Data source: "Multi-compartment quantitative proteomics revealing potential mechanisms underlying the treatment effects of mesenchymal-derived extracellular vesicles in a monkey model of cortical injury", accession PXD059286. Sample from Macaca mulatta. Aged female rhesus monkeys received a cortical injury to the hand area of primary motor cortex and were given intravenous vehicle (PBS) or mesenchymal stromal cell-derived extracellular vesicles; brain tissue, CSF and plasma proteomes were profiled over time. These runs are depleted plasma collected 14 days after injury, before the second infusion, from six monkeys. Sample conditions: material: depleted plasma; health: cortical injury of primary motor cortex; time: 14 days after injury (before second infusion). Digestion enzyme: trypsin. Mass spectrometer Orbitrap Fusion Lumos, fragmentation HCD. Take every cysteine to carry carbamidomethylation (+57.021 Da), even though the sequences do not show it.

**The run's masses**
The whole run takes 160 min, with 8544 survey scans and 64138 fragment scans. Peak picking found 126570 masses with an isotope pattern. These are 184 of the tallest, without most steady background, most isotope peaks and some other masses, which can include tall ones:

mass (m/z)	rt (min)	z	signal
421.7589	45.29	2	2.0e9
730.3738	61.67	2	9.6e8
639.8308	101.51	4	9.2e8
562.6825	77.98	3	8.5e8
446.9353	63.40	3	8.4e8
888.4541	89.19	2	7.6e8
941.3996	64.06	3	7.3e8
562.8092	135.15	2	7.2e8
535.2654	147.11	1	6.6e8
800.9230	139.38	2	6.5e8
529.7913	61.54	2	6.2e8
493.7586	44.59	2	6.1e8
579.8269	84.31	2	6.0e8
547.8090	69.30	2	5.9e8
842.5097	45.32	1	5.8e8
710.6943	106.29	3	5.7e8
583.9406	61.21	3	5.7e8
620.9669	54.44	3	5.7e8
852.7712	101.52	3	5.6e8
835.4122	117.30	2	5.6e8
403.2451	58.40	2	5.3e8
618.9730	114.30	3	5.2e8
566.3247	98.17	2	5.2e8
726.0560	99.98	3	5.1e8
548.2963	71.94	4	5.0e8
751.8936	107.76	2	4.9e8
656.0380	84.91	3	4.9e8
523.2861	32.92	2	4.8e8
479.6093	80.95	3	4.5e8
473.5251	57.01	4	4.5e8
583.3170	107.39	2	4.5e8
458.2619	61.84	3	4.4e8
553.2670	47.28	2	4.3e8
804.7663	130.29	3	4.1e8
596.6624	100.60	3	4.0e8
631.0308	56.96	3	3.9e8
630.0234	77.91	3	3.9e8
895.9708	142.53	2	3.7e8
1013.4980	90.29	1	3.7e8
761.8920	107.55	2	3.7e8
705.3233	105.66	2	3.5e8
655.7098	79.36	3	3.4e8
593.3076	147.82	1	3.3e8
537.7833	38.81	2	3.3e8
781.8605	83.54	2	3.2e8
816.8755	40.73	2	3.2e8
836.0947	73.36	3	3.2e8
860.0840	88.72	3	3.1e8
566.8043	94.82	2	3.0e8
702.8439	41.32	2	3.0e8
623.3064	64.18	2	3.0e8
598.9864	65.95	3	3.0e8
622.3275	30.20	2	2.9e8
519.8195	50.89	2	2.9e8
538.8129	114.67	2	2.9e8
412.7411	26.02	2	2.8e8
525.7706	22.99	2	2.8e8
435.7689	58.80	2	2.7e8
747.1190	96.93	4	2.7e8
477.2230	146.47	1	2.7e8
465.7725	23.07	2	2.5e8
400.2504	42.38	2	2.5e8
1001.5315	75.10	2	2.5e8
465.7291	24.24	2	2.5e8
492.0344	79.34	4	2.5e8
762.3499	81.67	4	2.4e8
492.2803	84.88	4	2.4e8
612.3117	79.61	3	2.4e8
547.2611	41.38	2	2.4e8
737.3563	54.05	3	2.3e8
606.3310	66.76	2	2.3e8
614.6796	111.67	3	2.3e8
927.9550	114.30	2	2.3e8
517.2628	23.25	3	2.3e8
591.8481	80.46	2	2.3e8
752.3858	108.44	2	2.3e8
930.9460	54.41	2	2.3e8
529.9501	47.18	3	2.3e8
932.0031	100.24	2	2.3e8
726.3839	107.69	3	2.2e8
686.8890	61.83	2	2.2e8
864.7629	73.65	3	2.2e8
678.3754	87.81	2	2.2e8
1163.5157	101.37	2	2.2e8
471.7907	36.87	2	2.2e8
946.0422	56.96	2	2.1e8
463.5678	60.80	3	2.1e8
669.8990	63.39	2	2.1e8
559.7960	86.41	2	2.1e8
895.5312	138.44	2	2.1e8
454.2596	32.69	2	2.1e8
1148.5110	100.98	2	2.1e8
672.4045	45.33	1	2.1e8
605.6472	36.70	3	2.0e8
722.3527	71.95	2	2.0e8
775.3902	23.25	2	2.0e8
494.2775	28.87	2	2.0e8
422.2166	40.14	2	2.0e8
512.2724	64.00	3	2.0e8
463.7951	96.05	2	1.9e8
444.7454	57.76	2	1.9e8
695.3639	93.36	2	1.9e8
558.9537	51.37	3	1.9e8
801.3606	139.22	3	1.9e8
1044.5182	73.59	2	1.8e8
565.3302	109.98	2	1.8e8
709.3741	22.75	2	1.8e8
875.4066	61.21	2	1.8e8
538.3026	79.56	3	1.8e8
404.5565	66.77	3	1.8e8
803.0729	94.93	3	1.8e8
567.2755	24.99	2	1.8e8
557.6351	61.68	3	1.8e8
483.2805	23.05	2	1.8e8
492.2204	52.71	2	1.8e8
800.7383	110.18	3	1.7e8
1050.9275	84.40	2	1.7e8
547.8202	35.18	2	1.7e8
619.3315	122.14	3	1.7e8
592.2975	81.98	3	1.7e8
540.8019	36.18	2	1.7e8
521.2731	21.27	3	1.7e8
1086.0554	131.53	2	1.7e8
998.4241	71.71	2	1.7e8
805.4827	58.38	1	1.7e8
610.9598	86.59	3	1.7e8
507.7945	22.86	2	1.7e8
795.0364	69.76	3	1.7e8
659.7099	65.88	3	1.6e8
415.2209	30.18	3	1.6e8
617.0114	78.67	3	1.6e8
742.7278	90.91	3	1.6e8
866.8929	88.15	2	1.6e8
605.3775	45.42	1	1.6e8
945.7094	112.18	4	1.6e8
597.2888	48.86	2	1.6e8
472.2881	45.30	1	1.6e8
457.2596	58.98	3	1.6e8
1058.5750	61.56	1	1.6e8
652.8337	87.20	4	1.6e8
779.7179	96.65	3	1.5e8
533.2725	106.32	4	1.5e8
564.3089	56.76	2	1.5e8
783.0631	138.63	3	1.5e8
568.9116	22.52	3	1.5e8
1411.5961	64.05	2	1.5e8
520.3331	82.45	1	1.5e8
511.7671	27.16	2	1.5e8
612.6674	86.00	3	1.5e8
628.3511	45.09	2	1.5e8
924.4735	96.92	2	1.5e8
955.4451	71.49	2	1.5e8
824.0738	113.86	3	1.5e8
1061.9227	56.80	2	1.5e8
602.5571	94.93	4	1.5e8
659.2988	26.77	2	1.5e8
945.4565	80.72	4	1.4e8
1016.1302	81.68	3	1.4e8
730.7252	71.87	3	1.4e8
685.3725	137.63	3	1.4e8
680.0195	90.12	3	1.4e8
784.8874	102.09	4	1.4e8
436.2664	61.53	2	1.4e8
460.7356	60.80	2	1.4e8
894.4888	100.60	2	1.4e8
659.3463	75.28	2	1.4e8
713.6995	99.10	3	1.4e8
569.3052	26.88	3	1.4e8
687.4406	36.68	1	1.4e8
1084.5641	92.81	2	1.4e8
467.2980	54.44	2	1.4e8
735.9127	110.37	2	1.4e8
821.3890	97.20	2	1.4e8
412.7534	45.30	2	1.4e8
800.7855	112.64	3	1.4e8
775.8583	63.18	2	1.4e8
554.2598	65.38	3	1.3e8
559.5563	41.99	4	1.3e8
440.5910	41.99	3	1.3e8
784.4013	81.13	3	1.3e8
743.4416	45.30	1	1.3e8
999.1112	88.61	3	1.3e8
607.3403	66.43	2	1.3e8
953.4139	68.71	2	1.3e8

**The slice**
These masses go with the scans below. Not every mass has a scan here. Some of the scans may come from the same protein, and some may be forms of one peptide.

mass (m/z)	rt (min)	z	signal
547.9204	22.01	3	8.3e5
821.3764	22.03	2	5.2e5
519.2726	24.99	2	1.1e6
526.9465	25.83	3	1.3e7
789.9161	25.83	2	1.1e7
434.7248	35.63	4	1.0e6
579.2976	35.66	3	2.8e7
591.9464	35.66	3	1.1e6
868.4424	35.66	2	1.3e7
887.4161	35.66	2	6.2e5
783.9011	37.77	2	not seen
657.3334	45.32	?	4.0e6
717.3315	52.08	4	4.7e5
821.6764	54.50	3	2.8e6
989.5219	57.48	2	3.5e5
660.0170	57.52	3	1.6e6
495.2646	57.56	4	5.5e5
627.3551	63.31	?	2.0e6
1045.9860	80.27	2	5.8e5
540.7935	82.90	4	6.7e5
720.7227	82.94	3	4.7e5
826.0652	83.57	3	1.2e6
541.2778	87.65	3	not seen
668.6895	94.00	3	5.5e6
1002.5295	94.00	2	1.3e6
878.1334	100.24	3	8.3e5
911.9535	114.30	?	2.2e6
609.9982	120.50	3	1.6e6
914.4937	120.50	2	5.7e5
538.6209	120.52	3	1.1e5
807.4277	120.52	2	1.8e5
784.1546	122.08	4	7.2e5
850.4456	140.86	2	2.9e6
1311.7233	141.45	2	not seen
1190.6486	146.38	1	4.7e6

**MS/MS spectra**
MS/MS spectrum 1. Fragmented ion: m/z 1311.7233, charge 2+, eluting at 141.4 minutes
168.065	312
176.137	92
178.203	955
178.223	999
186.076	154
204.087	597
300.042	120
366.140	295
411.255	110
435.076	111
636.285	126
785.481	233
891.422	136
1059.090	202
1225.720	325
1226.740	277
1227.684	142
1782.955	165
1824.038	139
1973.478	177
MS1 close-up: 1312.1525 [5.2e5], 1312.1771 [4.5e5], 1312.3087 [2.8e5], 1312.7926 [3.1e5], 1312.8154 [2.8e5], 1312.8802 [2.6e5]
Proposed peptides: unidentified

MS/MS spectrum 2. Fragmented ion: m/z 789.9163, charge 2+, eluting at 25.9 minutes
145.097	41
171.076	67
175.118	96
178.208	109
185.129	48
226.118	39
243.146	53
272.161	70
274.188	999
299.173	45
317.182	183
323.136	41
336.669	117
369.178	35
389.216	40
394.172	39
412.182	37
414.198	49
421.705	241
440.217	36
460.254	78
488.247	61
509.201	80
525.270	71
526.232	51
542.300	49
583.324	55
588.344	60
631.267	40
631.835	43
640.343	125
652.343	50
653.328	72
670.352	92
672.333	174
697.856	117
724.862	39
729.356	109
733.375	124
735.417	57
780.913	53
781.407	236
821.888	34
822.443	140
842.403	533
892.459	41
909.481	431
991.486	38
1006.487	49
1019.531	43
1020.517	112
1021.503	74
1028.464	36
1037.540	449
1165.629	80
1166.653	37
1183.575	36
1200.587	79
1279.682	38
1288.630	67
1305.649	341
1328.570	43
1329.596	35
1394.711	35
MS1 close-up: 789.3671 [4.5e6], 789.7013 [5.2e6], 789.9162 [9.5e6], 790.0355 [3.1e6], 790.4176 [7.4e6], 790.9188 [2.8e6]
Proposed peptides:
  IADNKQSSFKADVR (confidence 99%)
From: Inter-alpha-trypsin inhibitor heavy chain H1 (ITIH1, F7GAT9)
Fragment assignments: 175.118 = y1; 274.188 = y2; 389.216 = y3; 460.254 = y4; 588.344 = y5; 735.417 = y6; 822.443 = y7; 909.481 = y8; 1037.540 = y9; 1165.629 = y10; 583.324 = y10^2+; 1279.682 = y11; 640.343 = y11^2+; 1394.711 = y12; 697.856 = y12^2+; 733.375 = y13^2+; 185.129 = b2; 414.198 = b4; 542.300 = b5; 670.352 = b6; 991.486 = b9; 1305.649 = b12; 653.328 = b12^2+; 892.459 = y8-17; 1019.531 = y9-18; 1020.517 = y9-17; 631.835 = y11-17^2+; 724.862 = y13-17^2+; 525.270 = b5-17; 652.343 = b6-18; 1288.630 = b12-17; 272.161 = a3; 780.913 = parent-18^2+; 781.407 = parent-17^2+; 243.146 = internal NK

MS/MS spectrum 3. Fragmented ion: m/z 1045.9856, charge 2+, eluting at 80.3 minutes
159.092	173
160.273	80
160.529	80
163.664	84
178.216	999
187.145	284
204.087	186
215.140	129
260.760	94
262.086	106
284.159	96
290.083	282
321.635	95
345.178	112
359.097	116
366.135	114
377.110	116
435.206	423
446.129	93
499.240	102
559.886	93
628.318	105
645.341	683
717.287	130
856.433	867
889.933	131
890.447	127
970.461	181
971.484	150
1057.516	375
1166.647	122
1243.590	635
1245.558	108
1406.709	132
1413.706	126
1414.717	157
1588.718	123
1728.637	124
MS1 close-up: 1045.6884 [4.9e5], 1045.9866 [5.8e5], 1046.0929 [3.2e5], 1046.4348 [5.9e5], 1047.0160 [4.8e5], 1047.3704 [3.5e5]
Proposed peptides:
  TICESSGIWSNPNPICQK (confidence 90%)
From: L-selectin (SELL, Q95198)
Fragment assignments: 435.206 = y3; 645.341 = y5; 856.433 = y7; 970.461 = y8; 1057.516 = y9; 1243.590 = y10; 1413.706 = y12; 215.140 = b2; 628.318 = y5-17; 717.287 = b7-18; 187.145 = a2; 262.086 = internal CE-28; 290.083 = internal CE; 345.178 = internal SSGI; 159.092 = imm(W); 1414.717 = y12 M+1

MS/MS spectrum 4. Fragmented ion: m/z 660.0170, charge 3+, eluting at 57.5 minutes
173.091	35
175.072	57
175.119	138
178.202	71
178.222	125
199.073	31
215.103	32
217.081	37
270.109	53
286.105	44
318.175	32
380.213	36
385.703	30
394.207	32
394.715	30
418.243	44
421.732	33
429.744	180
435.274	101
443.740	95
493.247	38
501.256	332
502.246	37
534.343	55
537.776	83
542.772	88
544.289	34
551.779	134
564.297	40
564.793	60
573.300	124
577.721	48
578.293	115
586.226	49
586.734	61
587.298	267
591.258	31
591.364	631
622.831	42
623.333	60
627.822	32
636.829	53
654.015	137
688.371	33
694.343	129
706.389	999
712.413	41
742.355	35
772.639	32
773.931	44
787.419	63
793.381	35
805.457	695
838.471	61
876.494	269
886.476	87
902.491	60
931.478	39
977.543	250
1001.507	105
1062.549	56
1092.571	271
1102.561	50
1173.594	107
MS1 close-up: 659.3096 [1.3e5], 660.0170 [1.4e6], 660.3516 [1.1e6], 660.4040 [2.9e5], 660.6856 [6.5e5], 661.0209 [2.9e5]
Proposed peptides:
  SSEKRQAVDTAVDGVFIR (confidence 99%)
From: Inter-alpha-trypsin inhibitor heavy chain H1 (ITIH1, F7GAT9)
Fragment assignments: 175.119 = y1; 435.274 = y3; 534.343 = y4; 591.364 = y5; 706.389 = y6; 805.457 = y7; 876.494 = y8; 977.543 = y9; 1092.571 = y10; 773.931 = y14^2+; 902.491 = y16^2+; 175.072 = b2; 394.207 = b7^2+; 886.476 = b8; 443.740 = b8^2+; 1001.507 = b9; 501.256 = b9^2+; 1102.561 = b10; 551.779 = b10^2+; 1173.594 = b11; 587.298 = b11^2+; 636.829 = b12^2+; 694.343 = b13^2+; 418.243 = y3-17; 688.371 = y6-18; 394.715 = y7-17^2+; 429.744 = y8-18^2+; 622.831 = y12-18^2+; 623.333 = y12-17^2+; 286.105 = b3-18; 542.772 = b10-18^2+; 578.293 = b11-18^2+; 627.822 = b12-18^2+; 654.015 = parent-18^3+; 173.091 = internal TA; 199.073 = internal SE-18; 215.103 = internal VD; 217.081 = internal SE

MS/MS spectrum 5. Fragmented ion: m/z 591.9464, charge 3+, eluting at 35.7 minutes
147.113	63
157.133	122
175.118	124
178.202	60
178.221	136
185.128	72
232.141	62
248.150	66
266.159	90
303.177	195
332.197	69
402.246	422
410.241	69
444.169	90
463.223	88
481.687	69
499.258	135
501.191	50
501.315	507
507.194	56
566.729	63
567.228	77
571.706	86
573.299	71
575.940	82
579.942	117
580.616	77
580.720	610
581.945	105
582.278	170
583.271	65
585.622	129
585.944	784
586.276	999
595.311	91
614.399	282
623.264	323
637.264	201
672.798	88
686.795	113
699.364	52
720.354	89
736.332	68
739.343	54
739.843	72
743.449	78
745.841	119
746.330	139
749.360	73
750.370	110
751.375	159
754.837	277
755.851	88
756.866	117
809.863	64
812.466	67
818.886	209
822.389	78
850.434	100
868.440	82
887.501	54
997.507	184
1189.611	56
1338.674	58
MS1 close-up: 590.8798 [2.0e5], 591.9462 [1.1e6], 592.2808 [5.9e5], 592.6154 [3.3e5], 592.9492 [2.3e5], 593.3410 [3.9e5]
Proposed peptides:
  HKQYYEGSEIVVAGR, carrying a calcium ion in place of two protons (+37.947 Da) at an undetermined site (confidence 90%)
From: Inter-alpha-trypsin inhibitor heavy chain H1 (ITIH1, F7GAT9)
Fragment assignments: 175.118 = y1; 232.141 = y2; 303.177 = y3; 402.246 = y4; 501.315 = y5; 614.399 = y6; 743.449 = y7; 887.501 = y9; 754.837 = y13^2+; 818.886 = y14^2+; 266.159 = b2; 720.354 = b5; 444.169 = b6^2+; 580.720 = b9^2+; 637.264 = b10^2+; 686.795 = b11^2+; 736.332 = b12^2+; 812.466 = y8-18; 745.841 = y13-18^2+; 746.330 = y13-17^2+; 248.150 = b2-18; 507.194 = b8-18^2+; 571.706 = b9-18^2+; 585.944 = parent-18^3+; 586.276 = parent-17^3+

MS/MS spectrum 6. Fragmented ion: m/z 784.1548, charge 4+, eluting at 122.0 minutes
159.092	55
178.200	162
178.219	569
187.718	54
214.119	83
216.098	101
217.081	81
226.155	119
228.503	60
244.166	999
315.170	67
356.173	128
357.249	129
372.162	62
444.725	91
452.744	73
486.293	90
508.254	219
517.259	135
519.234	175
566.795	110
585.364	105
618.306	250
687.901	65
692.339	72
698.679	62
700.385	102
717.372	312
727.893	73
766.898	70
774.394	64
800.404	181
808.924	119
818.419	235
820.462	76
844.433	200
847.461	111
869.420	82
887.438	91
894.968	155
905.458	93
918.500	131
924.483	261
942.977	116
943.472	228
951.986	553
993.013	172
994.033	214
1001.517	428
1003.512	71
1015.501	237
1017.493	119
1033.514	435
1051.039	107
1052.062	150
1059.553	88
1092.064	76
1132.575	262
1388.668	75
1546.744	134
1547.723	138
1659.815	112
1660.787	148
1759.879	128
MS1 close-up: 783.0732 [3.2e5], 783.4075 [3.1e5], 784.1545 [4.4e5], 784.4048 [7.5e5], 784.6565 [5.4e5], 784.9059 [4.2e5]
Proposed peptides:
  FAHYVVTSQVVNTANEAREVAFDVEIPK (confidence 99%)
From: Inter-alpha-trypsin inhibitor heavy chain H1 (ITIH1, F7GAT9)
Fragment assignments: 244.166 = y2; 357.249 = y3; 486.293 = y4; 585.364 = y5; 700.385 = y6; 847.461 = y7; 918.500 = y8; 808.924 = y14^2+; 844.433 = y15^2+; 894.968 = y16^2+; 951.986 = y17^2+; 1001.517 = y18^2+; 1051.039 = y19^2+; 356.173 = b3; 519.234 = b4; 618.306 = b5; 717.372 = b6; 818.419 = b7; 905.458 = b8; 1033.514 = b9; 517.259 = b9^2+; 1132.575 = b10; 566.795 = b10^2+; 226.155 = y2-18; 942.977 = y17-18^2+; 943.472 = y17-17^2+; 993.013 = y18-17^2+; 800.404 = b7-18; 887.438 = b8-18; 1015.501 = b9-18; 508.254 = b9-18^2+; 214.119 = internal VN; 216.098 = internal SQ

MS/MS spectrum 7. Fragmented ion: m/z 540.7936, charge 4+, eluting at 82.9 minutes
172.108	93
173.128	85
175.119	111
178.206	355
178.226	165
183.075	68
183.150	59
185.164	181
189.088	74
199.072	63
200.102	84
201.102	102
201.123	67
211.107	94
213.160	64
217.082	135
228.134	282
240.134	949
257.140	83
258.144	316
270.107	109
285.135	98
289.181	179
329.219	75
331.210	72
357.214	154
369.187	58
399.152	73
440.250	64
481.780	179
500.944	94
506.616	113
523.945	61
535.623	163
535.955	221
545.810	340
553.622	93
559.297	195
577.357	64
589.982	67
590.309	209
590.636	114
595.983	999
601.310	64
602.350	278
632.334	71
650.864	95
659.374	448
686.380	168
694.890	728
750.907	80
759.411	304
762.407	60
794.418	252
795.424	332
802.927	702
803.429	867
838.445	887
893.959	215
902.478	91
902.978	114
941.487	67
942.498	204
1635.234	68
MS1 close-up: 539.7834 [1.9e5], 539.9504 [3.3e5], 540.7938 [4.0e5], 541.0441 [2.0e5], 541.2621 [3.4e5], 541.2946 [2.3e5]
Proposed peptides:
  GSLVQASEANLQAAKDFVRR (confidence 99%)
From: Inter-alpha-trypsin inhibitor heavy chain H1 (ITIH1, F7GAT9)
Fragment assignments: 175.119 = y1; 577.357 = y4; 289.181 = y4^2+; 481.780 = y8^2+; 545.810 = y9^2+; 602.350 = y10^2+; 659.374 = y11^2+; 694.890 = y12^2+; 759.411 = y13^2+; 506.616 = y13^3+; 802.927 = y14^2+; 535.623 = y14^3+; 838.445 = y15^2+; 559.297 = y15^3+; 902.478 = y16^2+; 258.144 = b3; 357.214 = b4; 650.864 = y11-17^2+; 686.380 = y12-17^2+; 750.907 = y13-17^2+; 794.418 = y14-17^2+; 893.959 = y16-17^2+; 240.134 = b3-18; 329.219 = a4; 172.108 = internal QA-28; 173.128 = internal SL-28; 185.164 = internal LV-28; 189.088 = internal SE-28; 199.072 = internal SE-18; 200.102 = internal QA; 201.123 = internal SL; 213.160 = internal LV; 217.082 = internal SE; 228.134 = internal VQ; 535.955 = y14^3+ M+1; 803.429 = y14^2+ M+1; 902.978 = y16^2+ M+1

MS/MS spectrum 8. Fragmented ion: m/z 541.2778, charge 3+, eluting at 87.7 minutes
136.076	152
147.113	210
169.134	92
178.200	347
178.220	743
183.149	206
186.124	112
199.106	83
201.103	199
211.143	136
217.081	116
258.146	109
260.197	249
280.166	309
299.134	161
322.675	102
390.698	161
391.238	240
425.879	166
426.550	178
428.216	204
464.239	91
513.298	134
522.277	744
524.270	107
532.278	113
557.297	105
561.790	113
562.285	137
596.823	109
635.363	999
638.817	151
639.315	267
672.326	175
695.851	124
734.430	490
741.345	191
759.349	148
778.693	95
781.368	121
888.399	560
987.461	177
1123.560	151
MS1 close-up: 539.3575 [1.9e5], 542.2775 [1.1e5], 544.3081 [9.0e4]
Proposed peptides:
  GKIEEDSEVLMMIK (confidence 99%)
From: Protein CutA (EGK_14788, G7MRQ7)
Fragment assignments: 147.113 = y1; 260.197 = y2; 391.238 = y3; 522.277 = y4; 635.363 = y5; 734.430 = y6; 186.124 = b2; 557.297 = b5; 672.326 = b6; 759.349 = b7; 888.399 = b8; 987.461 = b9; 524.270 = y9-18^2+; 741.345 = b7-18; 217.081 = internal SE

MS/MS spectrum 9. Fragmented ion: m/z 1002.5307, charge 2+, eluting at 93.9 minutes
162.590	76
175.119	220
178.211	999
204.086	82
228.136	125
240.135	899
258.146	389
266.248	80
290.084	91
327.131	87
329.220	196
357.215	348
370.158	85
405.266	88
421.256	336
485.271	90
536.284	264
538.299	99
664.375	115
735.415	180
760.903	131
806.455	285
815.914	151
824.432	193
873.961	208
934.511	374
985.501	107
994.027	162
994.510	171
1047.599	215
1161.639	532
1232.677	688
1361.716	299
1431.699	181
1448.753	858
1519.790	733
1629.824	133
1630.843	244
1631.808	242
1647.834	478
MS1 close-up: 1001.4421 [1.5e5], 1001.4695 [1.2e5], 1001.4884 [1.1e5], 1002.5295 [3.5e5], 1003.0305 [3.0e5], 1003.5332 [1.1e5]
Compared with scan 7, this peptide measures about 156.10 Da lighter. Shared peaks include scan 7's b3, b4 and y1. Shifted by that mass, divided by the ion's charge: that scan's y4 to 421.256 (y3 here), y16^2+ to 824.432 (y15^2+ here).
Proposed peptides:
  GSLVQASEANLQAAKDFVR (confidence 99%)
From: Inter-alpha-trypsin inhibitor heavy chain H1 (ITIH1, F7GAT9)
Fragment assignments: 175.119 = y1; 421.256 = y3; 536.284 = y4; 664.375 = y5; 735.415 = y6; 806.455 = y7; 934.511 = y8; 1047.599 = y9; 1161.639 = y10; 1232.677 = y11; 1361.716 = y12; 1448.753 = y13; 1519.790 = y14; 1647.834 = y15; 824.432 = y15^2+; 873.961 = y16^2+; 258.146 = b3; 357.215 = b4; 485.271 = b5; 1629.824 = y15-18; 815.914 = y15-17^2+; 240.135 = b3-18; 538.299 = b6-18; 329.220 = a4; 994.027 = parent-17^2+; 228.136 = internal VQ

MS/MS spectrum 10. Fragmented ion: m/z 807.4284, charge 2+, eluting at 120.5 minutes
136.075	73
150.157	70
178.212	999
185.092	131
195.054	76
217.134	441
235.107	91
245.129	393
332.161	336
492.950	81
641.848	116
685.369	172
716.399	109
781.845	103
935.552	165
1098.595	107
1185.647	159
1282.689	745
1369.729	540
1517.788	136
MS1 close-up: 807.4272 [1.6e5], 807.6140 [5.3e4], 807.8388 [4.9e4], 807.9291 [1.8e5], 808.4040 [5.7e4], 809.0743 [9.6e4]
Proposed peptides:
  PFSPSYYWIGIRK (confidence 90%)
From: L-selectin (SELL, Q95198)
Fragment assignments: 935.552 = y7; 1098.595 = y8; 1185.647 = y9; 1282.689 = y10; 641.848 = y10^2+; 1369.729 = y11; 685.369 = y11^2+; 245.129 = b2; 332.161 = b3; 217.134 = a2; 185.092 = internal SP; 235.107 = internal FS; 136.075 = imm(Y)

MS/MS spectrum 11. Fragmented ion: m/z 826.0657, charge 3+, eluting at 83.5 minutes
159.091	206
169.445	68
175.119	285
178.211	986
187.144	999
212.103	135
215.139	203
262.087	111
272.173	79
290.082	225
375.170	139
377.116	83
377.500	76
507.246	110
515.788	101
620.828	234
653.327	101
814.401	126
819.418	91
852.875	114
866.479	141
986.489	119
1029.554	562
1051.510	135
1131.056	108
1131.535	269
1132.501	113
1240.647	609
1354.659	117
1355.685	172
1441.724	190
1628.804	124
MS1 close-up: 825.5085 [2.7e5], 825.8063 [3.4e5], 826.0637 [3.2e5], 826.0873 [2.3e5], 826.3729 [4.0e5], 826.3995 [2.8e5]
Proposed peptides:
  TICESSGIWSNPNPICQKLDR via the M+1 peak (confidence 90%)
From: L-selectin (SELL, Q95198)
Fragment assignments: 175.119 = y1; 819.418 = y6; 1029.554 = y8; 1240.647 = y10; 620.828 = y10^2+; 1441.724 = y12; 814.401 = y13^2+; 986.489 = y17^2+; 215.139 = b2; 375.170 = b3; 187.144 = a2; 212.103 = internal NP; 262.087 = internal CE-28; 290.082 = internal CE; 377.116 = internal CES; 159.091 = imm(W)

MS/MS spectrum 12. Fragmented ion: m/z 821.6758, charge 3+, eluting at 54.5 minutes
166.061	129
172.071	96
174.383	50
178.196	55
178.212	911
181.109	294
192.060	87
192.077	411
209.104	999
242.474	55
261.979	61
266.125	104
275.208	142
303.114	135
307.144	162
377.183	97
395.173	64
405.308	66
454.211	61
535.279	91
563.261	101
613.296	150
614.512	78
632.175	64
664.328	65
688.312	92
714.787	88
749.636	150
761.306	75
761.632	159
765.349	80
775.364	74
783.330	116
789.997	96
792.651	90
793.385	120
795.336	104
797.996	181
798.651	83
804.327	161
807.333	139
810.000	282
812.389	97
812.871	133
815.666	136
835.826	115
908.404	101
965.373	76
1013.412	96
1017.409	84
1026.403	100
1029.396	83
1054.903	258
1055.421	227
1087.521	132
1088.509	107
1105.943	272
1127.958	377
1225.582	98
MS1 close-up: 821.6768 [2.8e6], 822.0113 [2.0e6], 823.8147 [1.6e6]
Proposed peptides:
  AHGEGQEFSTTCLVDEEEMKK, carrying a calcium ion in place of two protons (+37.947 Da) at an undetermined site (confidence 40%)
  anything else (confidence 60%)
From: Inter-alpha-trypsin inhibitor heavy chain H1 (ITIH1, F7GAT9), if the peptide is right
Fragment assignments: 275.208 = y2; 664.328 = y5; 793.385 = y6; 804.327 = y13^2+; 1127.958 = y19^2+; 797.996 = y20^3+; 209.104 = b2; 266.125 = b3; 395.173 = b4; 835.826 = b15^2+; 1029.396 = b18^2+; 775.364 = y6-18; 795.336 = y13-18^2+; 1026.403 = y17-17^2+; 181.109 = a2; 815.666 = parent-18^3+

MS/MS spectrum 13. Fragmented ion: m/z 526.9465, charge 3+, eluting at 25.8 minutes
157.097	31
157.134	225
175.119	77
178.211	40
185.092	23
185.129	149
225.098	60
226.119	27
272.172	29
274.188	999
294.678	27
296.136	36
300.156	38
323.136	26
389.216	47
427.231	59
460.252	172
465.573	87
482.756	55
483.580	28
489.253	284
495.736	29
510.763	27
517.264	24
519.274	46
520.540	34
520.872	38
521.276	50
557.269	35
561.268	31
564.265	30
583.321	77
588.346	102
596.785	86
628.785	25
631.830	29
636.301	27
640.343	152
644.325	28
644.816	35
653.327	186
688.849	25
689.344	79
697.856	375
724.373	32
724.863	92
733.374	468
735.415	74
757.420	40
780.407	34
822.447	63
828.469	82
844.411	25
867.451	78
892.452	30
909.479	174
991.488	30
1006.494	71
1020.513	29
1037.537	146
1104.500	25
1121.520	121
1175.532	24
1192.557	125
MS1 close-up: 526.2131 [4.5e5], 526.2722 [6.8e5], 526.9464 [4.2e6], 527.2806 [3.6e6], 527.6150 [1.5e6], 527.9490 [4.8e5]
The same neutral mass as scan 2, in a different charge state and at about the same time. Recurring here: that scan's y6, y7, y8, y9, y10^2+, y11^2+, y12^2+ and y13^2+.
Proposed peptides:
  IADNKQSSFKADVR (confidence 99%)
From: Inter-alpha-trypsin inhibitor heavy chain H1 (ITIH1, F7GAT9)
Fragment assignments: 175.119 = y1; 274.188 = y2; 389.216 = y3; 460.252 = y4; 588.346 = y5; 294.678 = y5^2+; 735.415 = y6; 822.447 = y7; 909.479 = y8; 1037.537 = y9; 519.274 = y9^2+; 583.321 = y10^2+; 640.343 = y11^2+; 427.231 = y11^3+; 697.856 = y12^2+; 465.573 = y12^3+; 733.374 = y13^2+; 489.253 = y13^3+; 185.129 = b2; 300.156 = b3; 844.411 = b8; 991.488 = b9; 653.327 = b12^2+; 892.452 = y8-17; 1020.513 = y9-17; 510.763 = y9-17^2+; 631.830 = y11-17^2+; 688.849 = y12-18^2+; 689.344 = y12-17^2+; 724.373 = y13-18^2+; 724.863 = y13-17^2+; 644.325 = b12-18^2+; 644.816 = b12-17^2+; 157.134 = a2; 521.276 = parent-17^3+

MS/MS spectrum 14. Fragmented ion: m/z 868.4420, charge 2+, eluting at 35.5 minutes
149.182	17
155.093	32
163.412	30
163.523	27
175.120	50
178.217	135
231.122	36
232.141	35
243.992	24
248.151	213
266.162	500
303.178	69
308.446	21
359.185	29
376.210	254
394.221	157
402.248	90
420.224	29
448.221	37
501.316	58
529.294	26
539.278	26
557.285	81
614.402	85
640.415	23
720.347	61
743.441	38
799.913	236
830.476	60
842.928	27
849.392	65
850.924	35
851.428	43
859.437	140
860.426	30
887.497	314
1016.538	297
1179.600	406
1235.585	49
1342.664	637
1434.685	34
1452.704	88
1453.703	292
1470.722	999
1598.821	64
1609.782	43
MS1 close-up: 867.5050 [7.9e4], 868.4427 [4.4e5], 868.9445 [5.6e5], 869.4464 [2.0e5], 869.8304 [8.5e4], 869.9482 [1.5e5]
Against scan 5, this peptide measures about 37.95 Da lighter. Shared peaks include scan 5's y1, y2, y3, y4, y5, y6, y7 and y9. Moved by the same mass, divided by the ion's charge: scan 5's y14^2+ to 799.913.
Proposed peptides:
  HKQYYEGSEIVVAGR (confidence 99%)
From: Inter-alpha-trypsin inhibitor heavy chain H1 (ITIH1, F7GAT9)
Fragment assignments: 175.120 = y1; 232.141 = y2; 303.178 = y3; 402.248 = y4; 501.316 = y5; 614.402 = y6; 743.441 = y7; 830.476 = y8; 887.497 = y9; 1016.538 = y10; 1179.600 = y11; 1342.664 = y12; 1470.722 = y13; 1598.821 = y14; 799.913 = y14^2+; 266.162 = b2; 394.221 = b3; 557.285 = b4; 720.347 = b5; 849.392 = b6; 1452.704 = y13-18; 1453.703 = y13-17; 248.151 = b2-18; 376.210 = b3-18; 539.278 = b4-18; 859.437 = parent-18^2+; 420.224 = internal KQY

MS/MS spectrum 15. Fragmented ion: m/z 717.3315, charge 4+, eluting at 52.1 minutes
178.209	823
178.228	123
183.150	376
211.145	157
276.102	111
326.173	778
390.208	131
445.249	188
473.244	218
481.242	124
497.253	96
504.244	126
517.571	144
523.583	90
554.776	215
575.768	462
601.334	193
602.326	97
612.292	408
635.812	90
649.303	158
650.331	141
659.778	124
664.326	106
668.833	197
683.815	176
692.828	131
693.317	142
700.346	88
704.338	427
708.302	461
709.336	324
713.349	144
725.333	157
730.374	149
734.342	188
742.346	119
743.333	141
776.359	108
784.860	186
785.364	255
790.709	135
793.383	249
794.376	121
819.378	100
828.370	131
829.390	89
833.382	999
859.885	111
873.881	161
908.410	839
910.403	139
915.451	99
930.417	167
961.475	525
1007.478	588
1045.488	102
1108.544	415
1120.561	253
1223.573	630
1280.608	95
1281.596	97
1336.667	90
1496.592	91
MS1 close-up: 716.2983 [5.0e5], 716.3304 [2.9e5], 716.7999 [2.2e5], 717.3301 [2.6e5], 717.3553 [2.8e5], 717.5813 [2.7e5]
Proposed peptides:
  ADVRAHGEGQEFSTTCLVDEEEMKK (confidence 90%)
From: Inter-alpha-trypsin inhibitor heavy chain H1 (ITIH1, F7GAT9)
Fragment assignments: 664.326 = y5; 793.383 = y6; 908.410 = y7; 1007.478 = y8; 504.244 = y8^2+; 1120.561 = y9; 1280.608 = y10; 785.364 = y13^2+; 650.331 = b6; 575.768 = b11^2+; 649.303 = b12^2+; 692.828 = b13^2+; 743.333 = b14^2+; 873.881 = b16^2+; 930.417 = b17^2+; 776.359 = y6-17; 819.378 = b8-17; 683.815 = b13-18^2+; 734.342 = b14-18^2+; 784.860 = b15-18^2+

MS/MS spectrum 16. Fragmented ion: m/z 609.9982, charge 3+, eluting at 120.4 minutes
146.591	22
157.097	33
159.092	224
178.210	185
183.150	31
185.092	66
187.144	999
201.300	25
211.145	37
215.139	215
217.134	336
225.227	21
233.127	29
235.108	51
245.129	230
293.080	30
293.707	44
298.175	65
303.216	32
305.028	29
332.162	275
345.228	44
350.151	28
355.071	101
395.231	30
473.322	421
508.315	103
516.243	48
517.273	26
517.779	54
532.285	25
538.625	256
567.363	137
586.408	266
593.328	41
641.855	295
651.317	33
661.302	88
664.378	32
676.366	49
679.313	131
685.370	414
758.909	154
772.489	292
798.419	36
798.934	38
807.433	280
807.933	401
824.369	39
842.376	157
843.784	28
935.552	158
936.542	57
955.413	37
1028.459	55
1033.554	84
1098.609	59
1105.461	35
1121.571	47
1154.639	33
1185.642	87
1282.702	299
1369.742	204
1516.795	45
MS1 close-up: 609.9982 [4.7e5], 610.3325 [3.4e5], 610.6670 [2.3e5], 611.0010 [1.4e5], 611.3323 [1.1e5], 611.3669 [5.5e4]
Against scan 10, the neutral mass is about 214.13 Da heavier. The two peak together, so the shorter may have broken off the longer in the ion source. Shared peaks include scan 10's y7, y8, y9, y10, y10^2+, y11 and y11^2+.
Proposed peptides:
  TLPFSPSYYWIGIRK (confidence 99%)
From: L-selectin (SELL, Q95198)
Fragment assignments: 303.216 = y2; 473.322 = y4; 586.408 = y5; 293.707 = y5^2+; 772.489 = y6; 935.552 = y7; 1098.609 = y8; 1185.642 = y9; 593.328 = y9^2+; 1282.702 = y10; 641.855 = y10^2+; 1369.742 = y11; 685.370 = y11^2+; 1516.795 = y12; 758.909 = y12^2+; 807.433 = y13^2+; 538.625 = y13^3+; 215.139 = b2; 676.366 = y11-18^2+; 798.419 = y13-18^2+; 187.144 = a2; 157.097 = internal SP-28; 183.150 = internal LP-28; 185.092 = internal SP; 211.145 = internal LP; 217.134 = internal PF-28; 235.108 = internal FS; 245.129 = internal PF; 332.162 = internal PFS; 350.151 = internal YW; 679.313 = internal PFSPSY; 159.092 = imm(W); 807.933 = y13^2+ M+1

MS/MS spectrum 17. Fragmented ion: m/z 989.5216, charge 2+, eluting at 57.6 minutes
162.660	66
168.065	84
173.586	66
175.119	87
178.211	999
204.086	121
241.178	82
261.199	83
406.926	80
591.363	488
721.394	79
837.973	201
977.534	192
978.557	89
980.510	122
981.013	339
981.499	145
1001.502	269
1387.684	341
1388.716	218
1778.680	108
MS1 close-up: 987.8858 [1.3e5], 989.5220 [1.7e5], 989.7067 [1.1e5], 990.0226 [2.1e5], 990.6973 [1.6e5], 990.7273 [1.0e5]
The same neutral mass as scan 4, in a different charge state and at about the same time. Recurring here: that scan's b9, y1, y5 and y9.
Proposed peptides:
  SSEKRQAVDTAVDGVFIR (confidence 60%)
  anything else (confidence 40%)
From: Inter-alpha-trypsin inhibitor heavy chain H1 (ITIH1, F7GAT9), if the peptide is right
Fragment assignments: 175.119 = y1; 591.363 = y5; 977.534 = y9; 837.973 = y15^2+; 1001.502 = b9; 1387.684 = b13; 980.510 = parent-18^2+; 981.013 = parent-17^2+

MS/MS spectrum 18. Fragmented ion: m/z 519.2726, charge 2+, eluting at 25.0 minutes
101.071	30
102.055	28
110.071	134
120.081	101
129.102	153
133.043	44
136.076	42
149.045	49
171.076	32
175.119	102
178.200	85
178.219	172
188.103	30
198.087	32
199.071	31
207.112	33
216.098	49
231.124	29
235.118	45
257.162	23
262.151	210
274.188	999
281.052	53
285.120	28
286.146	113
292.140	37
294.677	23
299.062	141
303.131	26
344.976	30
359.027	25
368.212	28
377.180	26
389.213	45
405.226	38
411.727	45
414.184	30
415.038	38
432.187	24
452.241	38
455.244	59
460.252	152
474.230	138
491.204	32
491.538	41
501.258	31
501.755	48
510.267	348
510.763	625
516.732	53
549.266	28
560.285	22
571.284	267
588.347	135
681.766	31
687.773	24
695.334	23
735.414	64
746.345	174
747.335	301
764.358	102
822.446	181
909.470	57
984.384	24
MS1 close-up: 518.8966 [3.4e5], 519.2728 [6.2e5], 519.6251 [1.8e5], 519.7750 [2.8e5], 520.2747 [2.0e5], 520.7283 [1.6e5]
Compared with scan 13, the neutral mass is about 541.29 Da lighter. The peaks in common include scan 13's y2, y3, y4, y5, y5^2+, y6, y7 and y8. Shifted by that mass: that scan's b8 to 303.131 (b3 here).
Proposed peptides:
  QSSFKADVR (confidence 99%)
From: Inter-alpha-trypsin inhibitor heavy chain H1 (ITIH1, F7GAT9)
Fragment assignments: 175.119 = y1; 274.188 = y2; 389.213 = y3; 460.252 = y4; 588.347 = y5; 294.677 = y5^2+; 735.414 = y6; 368.212 = y6^2+; 822.446 = y7; 411.727 = y7^2+; 909.470 = y8; 455.244 = y8^2+; 216.098 = b2; 303.131 = b3; 764.358 = b7; 257.162 = y2-17; 198.087 = b2-18; 199.071 = b2-17; 285.120 = b3-18; 432.187 = b4-18; 560.285 = b5-18; 746.345 = b7-18; 747.335 = b7-17; 101.071 = a1; 188.103 = a2; 510.267 = parent-18^2+; 510.763 = parent-17^2+; 120.081 = imm(F)

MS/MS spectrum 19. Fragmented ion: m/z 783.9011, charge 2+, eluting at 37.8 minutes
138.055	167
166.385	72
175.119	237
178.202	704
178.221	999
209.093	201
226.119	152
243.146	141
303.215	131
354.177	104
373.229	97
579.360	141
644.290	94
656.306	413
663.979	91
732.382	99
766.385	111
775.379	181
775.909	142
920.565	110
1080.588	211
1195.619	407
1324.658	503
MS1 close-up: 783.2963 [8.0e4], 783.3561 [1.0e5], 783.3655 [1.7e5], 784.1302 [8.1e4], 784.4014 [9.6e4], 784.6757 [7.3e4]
Proposed peptides:
  NKEDCVEIYIKR (confidence 99%)
From: L-selectin (SELL, Q95198)
Fragment assignments: 175.119 = y1; 303.215 = y2; 579.360 = y4; 920.565 = y7; 1080.588 = y8; 1195.619 = y9; 1324.658 = y10; 243.146 = b2; 226.119 = b2-17; 354.177 = b3-18; 775.379 = parent-17^2+

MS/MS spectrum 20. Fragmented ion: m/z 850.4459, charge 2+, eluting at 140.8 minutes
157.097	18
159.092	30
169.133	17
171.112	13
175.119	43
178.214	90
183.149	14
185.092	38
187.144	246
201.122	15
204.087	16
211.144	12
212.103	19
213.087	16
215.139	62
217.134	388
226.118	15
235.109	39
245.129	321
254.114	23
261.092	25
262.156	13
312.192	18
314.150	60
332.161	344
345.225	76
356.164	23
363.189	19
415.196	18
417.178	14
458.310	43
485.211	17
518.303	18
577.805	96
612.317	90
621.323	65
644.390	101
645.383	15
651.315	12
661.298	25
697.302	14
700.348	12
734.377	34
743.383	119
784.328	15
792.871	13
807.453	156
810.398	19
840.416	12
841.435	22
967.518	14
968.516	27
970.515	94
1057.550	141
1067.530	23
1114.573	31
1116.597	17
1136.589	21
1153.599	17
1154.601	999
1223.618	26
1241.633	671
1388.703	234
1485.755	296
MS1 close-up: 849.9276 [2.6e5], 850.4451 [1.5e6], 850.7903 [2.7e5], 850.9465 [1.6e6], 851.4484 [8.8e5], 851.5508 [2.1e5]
Relative to scan 16, the neutral mass is about 128.10 Da lighter. Recurring here: that scan's b2. Shifted by that mass: that scan's y2 to 175.119 (y1 here), y4 to 345.225 (y3 here), y5 to 458.310 (y4 here), y6 to 644.390 (y5 here), y7 to 807.453 (y6 here).
Proposed peptides:
  TLPFSPSYYWIGIR (confidence 99%)
From: L-selectin (SELL, Q95198)
Fragment assignments: 175.119 = y1; 345.225 = y3; 458.310 = y4; 644.390 = y5; 807.453 = y6; 970.515 = y7; 1057.550 = y8; 1154.601 = y9; 577.805 = y9^2+; 1241.633 = y10; 621.323 = y10^2+; 1388.703 = y11; 1485.755 = y12; 743.383 = y12^2+; 215.139 = b2; 312.192 = b3; 1136.589 = y9-18; 1223.618 = y10-18; 612.317 = y10-18^2+; 734.377 = y12-18^2+; 187.144 = a2; 841.435 = parent-18^2+; 157.097 = internal SP-28; 171.112 = internal IG; 183.149 = internal LP-28; 185.092 = internal SP; 211.144 = internal LP; 217.134 = internal PF-28; 235.109 = internal FS; 245.129 = internal PF; 314.150 = internal PFS-18; 332.161 = internal PFS; 697.302 = internal PSYYW; 159.092 = imm(W)

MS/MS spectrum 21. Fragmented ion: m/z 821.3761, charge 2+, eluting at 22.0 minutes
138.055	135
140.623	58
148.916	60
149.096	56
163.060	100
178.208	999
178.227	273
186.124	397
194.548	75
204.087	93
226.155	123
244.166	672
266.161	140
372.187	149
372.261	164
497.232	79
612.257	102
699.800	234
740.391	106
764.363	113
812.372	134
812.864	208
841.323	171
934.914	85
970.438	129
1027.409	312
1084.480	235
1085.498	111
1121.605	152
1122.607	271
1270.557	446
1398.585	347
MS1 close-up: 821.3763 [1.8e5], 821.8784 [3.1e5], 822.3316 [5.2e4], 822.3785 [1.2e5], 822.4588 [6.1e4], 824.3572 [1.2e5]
Proposed peptides:
  DAGKWNDDACHKPK (confidence 90%)
From: L-selectin (SELL, Q95198)
Fragment assignments: 244.166 = y2; 372.261 = y3; 740.391 = y6; 970.438 = y8; 1084.480 = y9; 1270.557 = y10; 372.187 = b4; 1398.585 = b12; 699.800 = b12^2+; 226.155 = y2-18; 812.372 = parent-18^2+; 812.864 = parent-17^2+; 186.124 = internal GK; 266.161 = internal HK; 497.232 = internal ACHK

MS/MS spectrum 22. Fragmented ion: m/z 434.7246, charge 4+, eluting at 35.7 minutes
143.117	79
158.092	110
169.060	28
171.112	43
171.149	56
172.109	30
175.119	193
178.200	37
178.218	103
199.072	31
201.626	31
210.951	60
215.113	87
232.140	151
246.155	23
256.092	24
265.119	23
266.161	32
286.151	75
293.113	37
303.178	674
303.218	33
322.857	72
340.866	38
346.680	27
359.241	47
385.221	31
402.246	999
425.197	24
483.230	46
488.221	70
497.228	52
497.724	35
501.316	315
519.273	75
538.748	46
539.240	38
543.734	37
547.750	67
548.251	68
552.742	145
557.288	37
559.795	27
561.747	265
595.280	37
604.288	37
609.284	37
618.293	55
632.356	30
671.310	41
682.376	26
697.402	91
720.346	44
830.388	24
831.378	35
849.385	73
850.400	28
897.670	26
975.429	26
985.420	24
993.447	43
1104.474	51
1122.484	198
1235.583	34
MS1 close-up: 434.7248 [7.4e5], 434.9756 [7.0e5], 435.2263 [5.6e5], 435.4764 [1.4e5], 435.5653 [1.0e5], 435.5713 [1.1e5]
Same neutral mass as scan 14, at another charge and at about the same time. Shared peaks include that scan's b4, b5, b6, y1, y2, y3, y4 and y5.
Proposed peptides:
  HKQYYEGSEIVVAGR (confidence 99%)
From: Inter-alpha-trypsin inhibitor heavy chain H1 (ITIH1, F7GAT9)
Fragment assignments: 175.119 = y1; 232.140 = y2; 303.178 = y3; 402.246 = y4; 201.626 = y4^2+; 501.316 = y5; 266.161 = b2; 557.288 = b4; 720.346 = b5; 849.385 = b6; 425.197 = b6^2+; 993.447 = b8; 497.228 = b8^2+; 1122.484 = b9; 561.747 = b9^2+; 1235.583 = b10; 618.293 = b10^2+; 158.092 = y1-17; 215.113 = y2-17; 286.151 = y3-17; 385.221 = y4-17; 831.378 = b6-18; 975.429 = b8-18; 488.221 = b8-18^2+; 1104.474 = b9-18; 552.742 = b9-18^2+; 609.284 = b10-18^2+; 143.117 = internal VA-28; 171.112 = internal VA; 265.119 = internal YE-28; 293.113 = internal YE

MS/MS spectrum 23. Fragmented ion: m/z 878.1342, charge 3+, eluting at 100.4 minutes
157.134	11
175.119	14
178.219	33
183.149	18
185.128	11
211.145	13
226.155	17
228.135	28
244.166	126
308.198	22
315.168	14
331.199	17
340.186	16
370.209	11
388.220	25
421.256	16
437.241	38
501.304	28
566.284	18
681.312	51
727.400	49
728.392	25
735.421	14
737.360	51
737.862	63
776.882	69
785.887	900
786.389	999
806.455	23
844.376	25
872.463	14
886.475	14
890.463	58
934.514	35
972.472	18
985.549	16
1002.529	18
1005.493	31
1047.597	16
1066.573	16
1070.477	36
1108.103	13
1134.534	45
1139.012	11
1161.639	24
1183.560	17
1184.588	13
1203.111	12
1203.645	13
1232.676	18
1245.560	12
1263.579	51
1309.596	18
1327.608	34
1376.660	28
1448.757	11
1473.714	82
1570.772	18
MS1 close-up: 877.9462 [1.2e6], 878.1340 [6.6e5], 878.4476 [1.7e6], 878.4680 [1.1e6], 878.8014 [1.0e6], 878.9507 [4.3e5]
Compared with scan 9, the neutral mass is about 628.33 Da heavier. The peaks in common include that scan's y3, y6, y7, y8, y9, y10, y11 and y13. Moved by the same mass: that scan's b3 to 886.475 (b8 here), b4 to 985.549 (b9 here).
Proposed peptides:
  VQSWKGSLVQASEANLQAAKDFVR (confidence 90%)
From: Inter-alpha-trypsin inhibitor heavy chain H1 (ITIH1, F7GAT9)
Fragment assignments: 175.119 = y1; 421.256 = y3; 735.421 = y6; 806.455 = y7; 934.514 = y8; 1047.597 = y9; 1161.639 = y10; 1232.676 = y11; 1448.757 = y13; 1002.529 = y19^2+; 1066.573 = y20^2+; 228.135 = b2; 315.168 = b3; 886.475 = b8; 985.549 = b9; 872.463 = parent-17^3+
Likely interfering peptide: LAPPLEEDYPELGSPK (2+), giving 185.128 = b2; 244.166 = y2; 331.199 = y3; 388.220 = y4; 501.304 = y5; 727.400 = y7; 890.463 = y8; 1005.493 = y9; 1134.534 = y10; 1263.579 = y11; 1376.660 = y12; 1473.714 = y13; 1570.772 = y14

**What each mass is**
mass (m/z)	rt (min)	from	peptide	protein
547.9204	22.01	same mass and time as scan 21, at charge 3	DAGKWNDDACHKPK	SELL
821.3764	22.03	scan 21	DAGKWNDDACHKPK	SELL
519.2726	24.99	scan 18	QSSFKADVR	ITIH1
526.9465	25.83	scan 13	IADNKQSSFKADVR	ITIH1
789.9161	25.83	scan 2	IADNKQSSFKADVR	ITIH1
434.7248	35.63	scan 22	HKQYYEGSEIVVAGR	ITIH1
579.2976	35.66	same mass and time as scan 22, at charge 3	HKQYYEGSEIVVAGR	ITIH1
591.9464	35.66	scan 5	HKQYYEGSEIVVAGR with a calcium ion in place of two protons (+37.947 Da); the site is not settled	ITIH1
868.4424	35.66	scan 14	HKQYYEGSEIVVAGR	ITIH1
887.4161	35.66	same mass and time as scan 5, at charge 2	HKQYYEGSEIVVAGR plus a calcium ion in place of two protons (+37.947 Da), site not determined	ITIH1
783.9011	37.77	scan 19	NKEDCVEIYIKR	SELL
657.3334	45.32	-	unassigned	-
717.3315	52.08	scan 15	ADVRAHGEGQEFSTTCLVDEEEMKK	ITIH1
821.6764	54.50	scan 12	AHGEGQEFSTTCLVDEEEMKK plus a calcium ion in place of two protons (+37.947 Da), site not determined (only a guess)	ITIH1, if the peptide is right
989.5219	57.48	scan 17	SSEKRQAVDTAVDGVFIR (uncertain)	ITIH1, if the peptide is right
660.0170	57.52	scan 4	SSEKRQAVDTAVDGVFIR	ITIH1
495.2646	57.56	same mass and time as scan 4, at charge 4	SSEKRQAVDTAVDGVFIR	ITIH1
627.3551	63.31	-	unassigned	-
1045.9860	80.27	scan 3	TICESSGIWSNPNPICQK	SELL
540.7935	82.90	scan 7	GSLVQASEANLQAAKDFVRR	ITIH1
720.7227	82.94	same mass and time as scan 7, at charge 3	GSLVQASEANLQAAKDFVRR	ITIH1
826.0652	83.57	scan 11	TICESSGIWSNPNPICQKLDR via the M+1 peak	SELL
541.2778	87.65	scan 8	GKIEEDSEVLMMIK	Protein CutA (G7MRQ7)
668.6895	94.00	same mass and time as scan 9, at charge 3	GSLVQASEANLQAAKDFVR	ITIH1
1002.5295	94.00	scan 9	GSLVQASEANLQAAKDFVR	ITIH1
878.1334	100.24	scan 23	VQSWKGSLVQASEANLQAAKDFVR	ITIH1
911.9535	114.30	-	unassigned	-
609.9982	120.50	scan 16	TLPFSPSYYWIGIRK	SELL
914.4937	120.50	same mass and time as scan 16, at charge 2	TLPFSPSYYWIGIRK	SELL
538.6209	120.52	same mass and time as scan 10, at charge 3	PFSPSYYWIGIRK	SELL
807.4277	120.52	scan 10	PFSPSYYWIGIRK	SELL
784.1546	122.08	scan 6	FAHYVVTSQVVNTANEAREVAFDVEIPK	ITIH1
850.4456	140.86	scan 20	TLPFSPSYYWIGIR	SELL
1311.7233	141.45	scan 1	unassigned	-
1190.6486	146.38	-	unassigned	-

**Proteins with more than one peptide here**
- Scans 2, 4, 5, 6, 7, 9, 13, 14, 15, 18, 22 and 23: 9 peptides of Inter-alpha-trypsin inhibitor heavy chain H1 (ITIH1, F7GAT9). These scans cover residues 37-54, 66-93, 337-361 and 500-549 of its 911 residues. Scans 12 and 17 may belong here too.
- Scans 3, 10, 11, 16, 19, 20 and 21: 7 peptides of L-selectin (SELL, Q95198). These scans cover residues 79-93, 124-135, 138-151 and 301-321 of its 372 residues.